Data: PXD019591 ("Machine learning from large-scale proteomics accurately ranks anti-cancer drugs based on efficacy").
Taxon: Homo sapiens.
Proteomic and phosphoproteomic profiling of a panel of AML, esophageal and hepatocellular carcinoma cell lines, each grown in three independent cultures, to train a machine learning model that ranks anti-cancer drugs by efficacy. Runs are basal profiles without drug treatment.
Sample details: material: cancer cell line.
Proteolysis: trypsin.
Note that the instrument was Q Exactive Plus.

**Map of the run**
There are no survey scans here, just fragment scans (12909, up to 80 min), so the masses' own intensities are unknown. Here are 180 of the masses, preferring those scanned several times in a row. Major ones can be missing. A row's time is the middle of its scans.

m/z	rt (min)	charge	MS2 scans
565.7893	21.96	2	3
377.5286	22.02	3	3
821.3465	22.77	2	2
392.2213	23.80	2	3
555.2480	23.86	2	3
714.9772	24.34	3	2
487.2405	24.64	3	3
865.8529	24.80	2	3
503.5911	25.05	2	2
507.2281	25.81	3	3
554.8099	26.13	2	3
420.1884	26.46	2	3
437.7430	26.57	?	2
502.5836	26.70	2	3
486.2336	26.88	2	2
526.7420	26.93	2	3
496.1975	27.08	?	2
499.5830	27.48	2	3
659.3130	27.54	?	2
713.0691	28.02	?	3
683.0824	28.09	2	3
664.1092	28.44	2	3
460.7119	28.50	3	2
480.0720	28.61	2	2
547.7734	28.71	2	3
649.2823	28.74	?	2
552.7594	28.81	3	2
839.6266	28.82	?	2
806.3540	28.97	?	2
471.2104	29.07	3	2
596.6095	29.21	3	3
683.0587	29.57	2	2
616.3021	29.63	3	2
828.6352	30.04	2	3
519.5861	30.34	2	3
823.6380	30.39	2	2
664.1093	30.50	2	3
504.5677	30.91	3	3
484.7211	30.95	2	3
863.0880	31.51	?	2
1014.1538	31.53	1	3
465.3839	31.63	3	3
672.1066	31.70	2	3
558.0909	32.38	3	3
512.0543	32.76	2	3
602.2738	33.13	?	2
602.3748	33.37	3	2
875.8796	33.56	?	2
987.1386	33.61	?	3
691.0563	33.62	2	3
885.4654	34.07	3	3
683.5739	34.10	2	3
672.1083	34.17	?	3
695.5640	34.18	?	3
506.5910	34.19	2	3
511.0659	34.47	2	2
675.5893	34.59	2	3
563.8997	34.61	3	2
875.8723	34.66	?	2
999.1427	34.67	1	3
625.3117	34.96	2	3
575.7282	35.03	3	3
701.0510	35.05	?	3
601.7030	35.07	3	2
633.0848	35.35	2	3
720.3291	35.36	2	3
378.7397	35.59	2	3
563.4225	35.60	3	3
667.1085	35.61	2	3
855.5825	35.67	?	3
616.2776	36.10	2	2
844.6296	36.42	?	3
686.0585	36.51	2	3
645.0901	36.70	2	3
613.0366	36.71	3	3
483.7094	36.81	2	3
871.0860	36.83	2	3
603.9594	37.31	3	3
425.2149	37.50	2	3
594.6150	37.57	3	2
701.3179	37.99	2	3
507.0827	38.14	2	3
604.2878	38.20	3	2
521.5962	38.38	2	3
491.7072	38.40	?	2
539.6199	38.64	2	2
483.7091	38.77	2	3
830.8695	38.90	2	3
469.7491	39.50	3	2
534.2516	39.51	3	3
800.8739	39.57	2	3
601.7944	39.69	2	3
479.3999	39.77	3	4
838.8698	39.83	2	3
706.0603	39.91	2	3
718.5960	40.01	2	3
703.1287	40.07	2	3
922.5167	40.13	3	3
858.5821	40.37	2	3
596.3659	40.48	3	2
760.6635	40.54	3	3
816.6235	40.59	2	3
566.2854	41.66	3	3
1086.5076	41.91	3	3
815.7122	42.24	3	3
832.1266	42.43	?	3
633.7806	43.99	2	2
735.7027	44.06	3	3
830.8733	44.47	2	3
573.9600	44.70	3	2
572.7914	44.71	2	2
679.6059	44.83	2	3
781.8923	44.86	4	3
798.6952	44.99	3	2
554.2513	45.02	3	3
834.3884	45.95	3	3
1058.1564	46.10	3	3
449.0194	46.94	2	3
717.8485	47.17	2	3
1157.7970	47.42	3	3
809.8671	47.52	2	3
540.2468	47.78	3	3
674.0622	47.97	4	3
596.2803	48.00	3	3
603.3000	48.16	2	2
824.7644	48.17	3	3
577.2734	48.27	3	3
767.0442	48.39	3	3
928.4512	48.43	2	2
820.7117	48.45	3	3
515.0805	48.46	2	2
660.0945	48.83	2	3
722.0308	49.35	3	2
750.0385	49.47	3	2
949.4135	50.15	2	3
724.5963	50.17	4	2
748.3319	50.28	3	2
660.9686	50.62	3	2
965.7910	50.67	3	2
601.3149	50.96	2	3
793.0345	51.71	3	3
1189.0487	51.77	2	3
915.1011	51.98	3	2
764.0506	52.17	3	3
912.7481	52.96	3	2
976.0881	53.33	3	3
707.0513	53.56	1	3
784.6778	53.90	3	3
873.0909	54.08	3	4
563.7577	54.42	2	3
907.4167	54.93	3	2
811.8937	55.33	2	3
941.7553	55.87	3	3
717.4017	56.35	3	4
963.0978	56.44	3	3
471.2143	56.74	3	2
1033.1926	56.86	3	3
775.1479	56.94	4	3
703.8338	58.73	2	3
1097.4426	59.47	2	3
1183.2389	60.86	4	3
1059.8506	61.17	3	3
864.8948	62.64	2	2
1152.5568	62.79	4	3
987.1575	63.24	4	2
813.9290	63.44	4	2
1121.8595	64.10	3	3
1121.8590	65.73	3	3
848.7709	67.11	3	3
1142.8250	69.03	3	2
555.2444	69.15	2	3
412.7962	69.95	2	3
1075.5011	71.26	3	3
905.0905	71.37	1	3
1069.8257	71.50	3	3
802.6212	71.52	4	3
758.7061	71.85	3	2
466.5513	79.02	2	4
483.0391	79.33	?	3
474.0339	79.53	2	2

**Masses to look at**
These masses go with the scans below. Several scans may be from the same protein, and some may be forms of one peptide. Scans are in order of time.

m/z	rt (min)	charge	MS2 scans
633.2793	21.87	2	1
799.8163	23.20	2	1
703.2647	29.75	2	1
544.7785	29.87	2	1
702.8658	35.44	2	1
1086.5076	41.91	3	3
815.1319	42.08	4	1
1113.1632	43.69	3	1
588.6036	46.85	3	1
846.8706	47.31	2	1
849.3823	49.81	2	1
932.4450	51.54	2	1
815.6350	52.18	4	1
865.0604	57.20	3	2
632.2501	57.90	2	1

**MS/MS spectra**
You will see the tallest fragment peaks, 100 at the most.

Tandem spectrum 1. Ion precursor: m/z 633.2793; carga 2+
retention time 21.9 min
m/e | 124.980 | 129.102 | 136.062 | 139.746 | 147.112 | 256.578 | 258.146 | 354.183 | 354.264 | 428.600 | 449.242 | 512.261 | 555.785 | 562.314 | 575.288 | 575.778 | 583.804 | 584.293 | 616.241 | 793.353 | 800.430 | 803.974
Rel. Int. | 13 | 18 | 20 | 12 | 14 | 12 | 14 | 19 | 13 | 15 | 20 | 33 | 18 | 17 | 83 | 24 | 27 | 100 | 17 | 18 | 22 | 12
Leading candidate: no peptide assigned

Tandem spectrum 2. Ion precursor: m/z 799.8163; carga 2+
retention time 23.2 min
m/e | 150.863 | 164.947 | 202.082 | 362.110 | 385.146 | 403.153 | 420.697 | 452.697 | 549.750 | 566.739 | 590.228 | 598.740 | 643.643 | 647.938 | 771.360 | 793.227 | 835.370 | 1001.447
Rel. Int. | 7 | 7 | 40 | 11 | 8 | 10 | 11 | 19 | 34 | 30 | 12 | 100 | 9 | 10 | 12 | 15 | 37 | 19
Leading candidate: NSNSPPS[+79.9663]PSSM[+15.9949]NQR
Probability correct: 0.90
Interpreted peaks:
  835.370 y7
  598.740 y10^2 +PPS[+79.9663]
  202.082 b2 +NS
  403.153 b4 +NS
  452.697 y8-98^2
  1001.447 y9-98
  549.750 y10-98^2
  566.739 y10-64^2
  590.228 y10-17^2
  385.146 b4-18
  362.110 internal-PPS[+79.9663]

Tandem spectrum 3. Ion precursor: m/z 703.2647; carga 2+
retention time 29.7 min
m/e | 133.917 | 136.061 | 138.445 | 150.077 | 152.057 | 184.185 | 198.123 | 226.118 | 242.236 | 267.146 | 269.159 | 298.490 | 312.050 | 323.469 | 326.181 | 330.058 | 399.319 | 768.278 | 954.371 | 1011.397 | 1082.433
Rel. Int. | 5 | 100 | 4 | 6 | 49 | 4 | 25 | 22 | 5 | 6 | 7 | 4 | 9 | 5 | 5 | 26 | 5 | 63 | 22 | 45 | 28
Leading candidate: GS[+79.9663]VAGSVGC[+57.0215]C[+57.0215]SER
Probability correct: 0.90
Interpreted peaks:
  768.278 y6
  954.371 y8 +SV
  1011.397 y9 +G
  1082.433 y10 +A
  226.118 b3-98

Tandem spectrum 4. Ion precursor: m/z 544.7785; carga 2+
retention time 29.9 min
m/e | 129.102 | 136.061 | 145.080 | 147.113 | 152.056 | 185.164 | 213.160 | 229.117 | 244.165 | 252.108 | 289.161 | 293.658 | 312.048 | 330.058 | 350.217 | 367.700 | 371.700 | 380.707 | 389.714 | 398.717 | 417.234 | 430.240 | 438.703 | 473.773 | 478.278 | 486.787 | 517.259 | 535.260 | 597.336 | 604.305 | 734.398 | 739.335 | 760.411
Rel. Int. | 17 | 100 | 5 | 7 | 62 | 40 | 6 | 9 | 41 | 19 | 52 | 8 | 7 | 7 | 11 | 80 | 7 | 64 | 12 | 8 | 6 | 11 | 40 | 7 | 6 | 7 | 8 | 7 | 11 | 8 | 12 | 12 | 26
Leading candidate: LVHNLTS[+79.9663]PK
Probability correct: 0.85
Runners-up: LVHNLT[+79.9663]SPK (prob. 0.15)
The site of the modification is ambiguous.
Interpreted peaks, taking the likeliest candidate:
  147.113 y1 +K
  244.165 y2 +P
  739.335 y6
  438.703 y7^2 +H
  213.160 b2 +LV
  350.217 b3 +H
  129.102 y1-18
  389.714 y7-98^2
  185.164 a2

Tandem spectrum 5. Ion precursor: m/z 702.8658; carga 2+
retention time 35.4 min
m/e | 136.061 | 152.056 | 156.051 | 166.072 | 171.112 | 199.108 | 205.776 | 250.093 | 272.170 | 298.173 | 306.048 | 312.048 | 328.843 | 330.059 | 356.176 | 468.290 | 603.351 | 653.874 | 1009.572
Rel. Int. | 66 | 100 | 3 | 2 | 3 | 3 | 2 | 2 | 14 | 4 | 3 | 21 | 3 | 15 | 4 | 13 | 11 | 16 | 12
Leading candidate: TPVSGSLKS[+79.9663]PVPR
Probability correct: 0.75
Runners-up: TPVSGS[+79.9663]LKSPVPR (prob. 0.10); TPVS[+79.9663]GSLKSPVPR (prob. 0.05)
The site of the modification is ambiguous.
Interpreted peaks, taking the likeliest candidate:
  272.170 y2 +PR
  468.290 y4 +PV
  199.108 b2 +TP
  298.173 b3 +V
  1009.572 y10-98
  603.351 y12-98^2
  171.112 a2
  653.874 precursor-98^2

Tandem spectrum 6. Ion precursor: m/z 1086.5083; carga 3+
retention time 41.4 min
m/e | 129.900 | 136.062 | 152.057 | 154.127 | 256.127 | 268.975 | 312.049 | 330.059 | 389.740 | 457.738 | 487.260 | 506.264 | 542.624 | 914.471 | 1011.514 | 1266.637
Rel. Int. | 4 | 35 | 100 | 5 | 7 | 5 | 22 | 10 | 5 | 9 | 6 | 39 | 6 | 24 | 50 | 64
Leading candidate: VESGDPSLHPPPS[+79.9663]PGTPSATPASPPASATPSQR
Probability correct: 0.20
Runners-up: VESGDPSLHPPPSPGT[+79.9663]PSATPASPPASATPSQR (prob. 0.10); VESGDPSLHPPPSPGTPSAT[+79.9663]PASPPASATPSQR (prob. 0.10); VES[+79.9663]GDPSLHPPPSPGTPSATPASPPASATPSQR (prob. 0.05); something unlisted (prob. 0.55)
The site of the modification is ambiguous.
Interpreted peaks, taking the likeliest candidate:
  487.260 y4
  914.471 y9
  457.738 y9^2
  1011.514 y10 +P
  506.264 y10^2
  1266.637 y13 +PAS
  256.127 internal-PGT

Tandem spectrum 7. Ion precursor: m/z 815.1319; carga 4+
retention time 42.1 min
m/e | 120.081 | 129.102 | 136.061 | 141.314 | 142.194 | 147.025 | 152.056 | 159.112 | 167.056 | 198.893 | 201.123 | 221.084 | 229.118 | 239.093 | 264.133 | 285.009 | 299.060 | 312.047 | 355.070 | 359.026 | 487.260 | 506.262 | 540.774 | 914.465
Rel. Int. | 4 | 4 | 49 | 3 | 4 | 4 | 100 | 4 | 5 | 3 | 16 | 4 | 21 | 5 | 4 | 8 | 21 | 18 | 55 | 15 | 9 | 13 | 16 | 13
Leading candidate: VESGDPSLHPPPSPGTPSATPAS[+79.9663]PPASATPSQR
Probability correct: 0.50
Runners-up: something unlisted (prob. 0.50)
Interpreted peaks:
  487.260 y4
  914.465 y9
  506.262 y10^2 +P
  229.118 b2 +VE
  540.774 y11-98^2
  201.123 a2

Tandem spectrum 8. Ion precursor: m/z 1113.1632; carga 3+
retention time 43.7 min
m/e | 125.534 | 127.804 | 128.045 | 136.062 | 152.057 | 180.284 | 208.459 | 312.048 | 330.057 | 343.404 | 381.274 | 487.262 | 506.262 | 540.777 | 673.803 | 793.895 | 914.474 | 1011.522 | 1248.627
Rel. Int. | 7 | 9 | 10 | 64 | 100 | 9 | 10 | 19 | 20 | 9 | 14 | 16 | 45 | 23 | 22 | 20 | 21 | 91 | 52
Leading candidate: VESGDPSLHPPPS[+79.9663]PGTPSATPAS[+79.9663]PPASATPSQR
Probability correct: 0.20
Runners-up: VESGDPSLHPPPSPGT[+79.9663]PSATPAS[+79.9663]PPASATPSQR (prob. 0.10); VES[+79.9663]GDPSLHPPPSPGTPSATPAS[+79.9663]PPASATPSQR (prob. 0.05); VESGDPS[+79.9663]LHPPPSPGTPSATPAS[+79.9663]PPASATPSQR (prob. 0.05); something unlisted (prob. 0.60)
The site of the modification is ambiguous.
Interpreted peaks, taking the likeliest candidate:
  487.262 y4
  914.474 y9
  1011.522 y10 +P
  506.262 y10^2
  673.803 y13^2 +PAS[+79.9663]
  540.777 y11-98^2
  1248.627 y13-98

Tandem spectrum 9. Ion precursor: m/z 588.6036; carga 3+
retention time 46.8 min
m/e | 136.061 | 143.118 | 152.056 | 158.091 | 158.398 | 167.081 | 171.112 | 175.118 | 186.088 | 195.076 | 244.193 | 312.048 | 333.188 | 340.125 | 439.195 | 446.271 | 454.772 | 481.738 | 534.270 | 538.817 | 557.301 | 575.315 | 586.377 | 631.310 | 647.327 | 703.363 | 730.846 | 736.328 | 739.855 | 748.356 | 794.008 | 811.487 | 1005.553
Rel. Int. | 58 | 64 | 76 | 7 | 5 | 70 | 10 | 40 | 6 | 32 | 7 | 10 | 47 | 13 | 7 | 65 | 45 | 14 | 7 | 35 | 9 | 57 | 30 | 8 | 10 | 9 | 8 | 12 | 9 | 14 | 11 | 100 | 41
Leading candidate: GLSDHVS[+79.9663]LDGQELGTR
Probability correct: 0.80
Runners-up: GLS[+79.9663]DHVSLDGQELGTR (prob. 0.10)
The site of the modification is ambiguous.
Interpreted peaks, taking the likeliest candidate:
  175.118 y1 +R
  333.188 y3 +GT
  446.271 y4 +L
  575.315 y5 +E
  171.112 b2 +GL
  158.091 y1-17
  557.301 y5-18
  647.327 y12-98^2
  748.356 y14-98^2
  143.118 a2
  340.125 internal-SDH
  439.195 internal-SDHV

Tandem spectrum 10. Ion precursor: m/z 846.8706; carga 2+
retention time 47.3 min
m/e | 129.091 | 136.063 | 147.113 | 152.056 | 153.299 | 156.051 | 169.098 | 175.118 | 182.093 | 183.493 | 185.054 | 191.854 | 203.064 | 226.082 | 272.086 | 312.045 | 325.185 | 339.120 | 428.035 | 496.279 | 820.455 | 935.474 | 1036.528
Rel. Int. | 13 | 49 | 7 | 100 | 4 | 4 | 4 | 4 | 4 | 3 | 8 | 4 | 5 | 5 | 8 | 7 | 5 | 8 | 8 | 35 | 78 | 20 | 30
Leading candidate: DSS[+79.9663]SSLTDPQVSYVK
Probability correct: 0.35
Runners-up: DSSSS[+79.9663]LTDPQVSYVK (prob. 0.25); DS[+79.9663]SSSLTDPQVSYVK (prob. 0.20); DSSS[+79.9663]SLTDPQVSYVK (prob. 0.15)
The site of the modification is ambiguous.
Interpreted peaks, taking the likeliest candidate:
  147.113 y1 +K
  496.279 y4 +SYV
  820.455 y7 +PQV
  935.474 y8 +D
  1036.528 y9 +T
  203.064 b2 +DS
  185.054 b2-18
  272.086 b3-98
  325.185 internal-PQV

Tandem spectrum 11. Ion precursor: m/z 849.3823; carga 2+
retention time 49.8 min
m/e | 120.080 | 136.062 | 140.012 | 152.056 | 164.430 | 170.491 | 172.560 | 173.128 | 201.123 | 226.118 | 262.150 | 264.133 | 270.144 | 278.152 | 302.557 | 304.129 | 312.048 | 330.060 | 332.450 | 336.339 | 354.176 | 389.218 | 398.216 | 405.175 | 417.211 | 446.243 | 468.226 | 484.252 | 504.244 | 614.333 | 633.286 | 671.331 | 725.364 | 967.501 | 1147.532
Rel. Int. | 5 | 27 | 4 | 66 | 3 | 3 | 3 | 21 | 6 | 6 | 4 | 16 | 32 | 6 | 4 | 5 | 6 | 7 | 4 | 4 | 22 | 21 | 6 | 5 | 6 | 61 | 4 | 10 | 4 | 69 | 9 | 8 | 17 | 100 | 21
Leading candidate: SLSFS[+79.9663]EPQQPAPAMK
Probability correct: 0.45
Runners-up: SLS[+79.9663]FSEPQQPAPAMK (prob. 0.40)
The site of the modification is ambiguous.
Interpreted peaks, taking the likeliest candidate:
  278.152 y2 +MK
  446.243 y4 +PA
  614.333 y6 +PA
  967.501 y9 +PQQ
  484.252 y9^2
  201.123 b2 +SL
  725.364 y7-17
  270.144 b3-18
  417.211 b4-18
  504.244 b5-98
  633.286 b6-98
  173.128 a2
  226.118 internal-PQ
  354.176 internal-PQQ
  468.226 internal-PAPAM
  120.080 F immonium

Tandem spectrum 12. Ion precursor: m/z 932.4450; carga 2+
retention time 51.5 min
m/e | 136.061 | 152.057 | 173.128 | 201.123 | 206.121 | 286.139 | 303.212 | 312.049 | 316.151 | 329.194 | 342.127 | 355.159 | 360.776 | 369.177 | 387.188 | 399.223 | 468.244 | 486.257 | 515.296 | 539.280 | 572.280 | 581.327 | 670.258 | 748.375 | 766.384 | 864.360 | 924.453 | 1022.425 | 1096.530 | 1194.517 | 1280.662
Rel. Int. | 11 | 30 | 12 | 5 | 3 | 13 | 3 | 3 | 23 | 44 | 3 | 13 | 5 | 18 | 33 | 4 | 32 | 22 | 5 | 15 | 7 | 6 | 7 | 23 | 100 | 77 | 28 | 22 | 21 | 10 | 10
Leading candidate: SIDAVIATASAPPSSS[+79.9663]PGR
Probability correct: 0.75
Runners-up: SIDAVIATASAPPS[+79.9663]SSPGR (prob. 0.15); SIDAVIATASAPPSS[+79.9663]SPGR (prob. 0.05)
The site of the modification is ambiguous.
Interpreted peaks, taking the likeliest candidate:
  329.194 y3 +PGR
  670.258 y6 +SSS[+79.9663]
  864.360 y8 +PP
  1022.425 y10 +SA
  1194.517 y12 +TA
  201.123 b2 +SI
  316.151 b3 +D
  387.188 b4 +A
  486.257 b5 +V
  572.280 y6-98
  766.384 y8-98
  924.453 y10-98
  1096.530 y12-98
  1280.662 y14-98
  369.177 b4-18
  468.244 b5-18
  581.327 b6-18
  173.128 a2
  286.139 internal-DAV
  399.223 internal-IDAV

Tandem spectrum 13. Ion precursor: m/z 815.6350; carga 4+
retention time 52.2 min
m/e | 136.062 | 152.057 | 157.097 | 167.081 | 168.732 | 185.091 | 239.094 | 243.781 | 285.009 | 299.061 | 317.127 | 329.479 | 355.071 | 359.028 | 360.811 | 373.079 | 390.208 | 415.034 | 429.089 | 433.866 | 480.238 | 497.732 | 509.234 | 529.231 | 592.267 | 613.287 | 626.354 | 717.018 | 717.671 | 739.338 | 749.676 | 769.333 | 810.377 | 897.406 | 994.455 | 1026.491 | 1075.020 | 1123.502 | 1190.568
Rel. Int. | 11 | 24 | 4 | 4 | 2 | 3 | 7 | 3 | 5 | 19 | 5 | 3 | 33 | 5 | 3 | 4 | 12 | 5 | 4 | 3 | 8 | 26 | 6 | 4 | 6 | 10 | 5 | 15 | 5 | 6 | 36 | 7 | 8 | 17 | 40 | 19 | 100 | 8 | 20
Leading candidate: MGQAPSQSLLPPAQDQPRS[+79.9663]PVPSAFSDQSR
Probability correct: 0.90
Interpreted peaks:
  390.208 y3 +QSR
  592.267 y5 +SD
  739.338 y6 +F
  810.377 y7 +A
  897.406 y8 +S
  994.455 y9 +P
  497.732 y9^2
  1190.568 y11 +PV
  749.676 y20^3
  317.127 b3 +MGQ
  1075.020 y20-98^2
  769.333 b8-18
  157.097 internal-PS-28
  167.081 internal-PS-18
  185.091 internal-PS
  509.234 internal-PPAQD

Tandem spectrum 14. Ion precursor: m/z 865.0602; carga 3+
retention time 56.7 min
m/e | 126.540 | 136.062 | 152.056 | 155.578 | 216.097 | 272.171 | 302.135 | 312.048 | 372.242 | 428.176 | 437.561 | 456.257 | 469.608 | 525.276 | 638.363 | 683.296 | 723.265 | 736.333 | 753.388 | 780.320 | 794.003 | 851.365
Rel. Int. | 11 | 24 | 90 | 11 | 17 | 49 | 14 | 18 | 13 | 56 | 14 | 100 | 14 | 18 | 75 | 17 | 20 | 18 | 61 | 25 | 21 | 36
Leading candidate: EATNTTSEPSAPSQDLLDLS[+79.9663]PSPR
Probability correct: 0.90
Interpreted peaks:
  272.171 y2 +PR
  456.257 y4 +PS
  736.333 y6 +LS[+79.9663]
  851.365 y7 +D
  302.135 b3 +EAT
  525.276 y5-98
  638.363 y6-98
  753.388 y7-98
  216.097 internal-TN
  428.176 internal-PSQD

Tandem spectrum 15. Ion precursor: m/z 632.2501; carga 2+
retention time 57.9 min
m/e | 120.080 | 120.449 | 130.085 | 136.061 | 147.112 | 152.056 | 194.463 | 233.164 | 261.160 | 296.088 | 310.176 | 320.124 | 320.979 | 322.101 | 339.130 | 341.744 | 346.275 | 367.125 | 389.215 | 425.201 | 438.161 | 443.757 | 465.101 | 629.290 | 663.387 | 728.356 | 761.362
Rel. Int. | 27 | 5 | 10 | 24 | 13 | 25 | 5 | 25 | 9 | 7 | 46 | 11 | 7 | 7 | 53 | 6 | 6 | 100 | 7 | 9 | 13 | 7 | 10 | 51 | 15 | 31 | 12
Leading candidate: [-17.0265]-QDS[+79.9663]AAVGFDYK
Probability correct: 0.99
Interpreted peaks:
  147.112 y1 +K
  310.176 y2 +Y
  425.201 y3 +D
  629.290 y5 +GF
  728.356 y6 +V
  465.101 b4
  130.085 y1-17
  296.088 b3-98
  367.125 b4-98
  438.161 b5-98
  320.124 internal-GFD
  120.080 F immonium

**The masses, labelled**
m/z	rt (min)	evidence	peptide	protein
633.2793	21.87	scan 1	unknown	-
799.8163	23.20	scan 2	NSNSPPS[+79.9663]PSSM[+15.9949]NQR	IRF2BP2
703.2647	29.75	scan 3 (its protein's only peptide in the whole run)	GS[+79.9663]VAGSVGC[+57.0215]C[+57.0215]SER	DSC2 (rests on one peptide)
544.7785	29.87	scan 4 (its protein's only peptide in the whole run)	LVHNLTS[+79.9663]PK (site uncertain)	VPS13B (rests on one peptide)
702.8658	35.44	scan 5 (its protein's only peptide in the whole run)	TPVSGSLKS[+79.9663]PVPR (site uncertain)	THOC2 (rests on one peptide)
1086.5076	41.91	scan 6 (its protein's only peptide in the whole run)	VESGDPSLHPPPS[+79.9663]PGTPSATPASPPASATPSQR (only a guess)	TPRN, if the peptide is right (rests on one peptide)
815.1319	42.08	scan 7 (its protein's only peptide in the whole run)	VESGDPSLHPPPSPGTPSATPAS[+79.9663]PPASATPSQR (only a guess)	TPRN, if the peptide is right (rests on one peptide)
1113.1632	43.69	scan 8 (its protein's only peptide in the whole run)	VESGDPSLHPPPS[+79.9663]PGTPSATPAS[+79.9663]PPASATPSQR (only a guess)	TPRN, if the peptide is right (rests on one peptide)
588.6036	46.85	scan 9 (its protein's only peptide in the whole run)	GLSDHVS[+79.9663]LDGQELGTR (site uncertain)	SH3BP5L (rests on one peptide)
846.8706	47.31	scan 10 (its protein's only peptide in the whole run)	DSS[+79.9663]SSLTDPQVSYVK (site uncertain)	FARP2 (rests on one peptide)
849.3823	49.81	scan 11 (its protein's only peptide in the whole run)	SLSFS[+79.9663]EPQQPAPAMK (site uncertain)	ZNF395 (rests on one peptide)
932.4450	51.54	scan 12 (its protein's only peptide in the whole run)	SIDAVIATASAPPSSS[+79.9663]PGR (site uncertain)	ASH1L (rests on one peptide)
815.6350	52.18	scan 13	MGQAPSQSLLPPAQDQPRS[+79.9663]PVPSAFSDQSR	SRRM2
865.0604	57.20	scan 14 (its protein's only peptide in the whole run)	EATNTTSEPSAPSQDLLDLS[+79.9663]PSPR	TOM1L1 (rests on one peptide)
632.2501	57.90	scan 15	[-17.0265]-QDS[+79.9663]AAVGFDYK	CTTN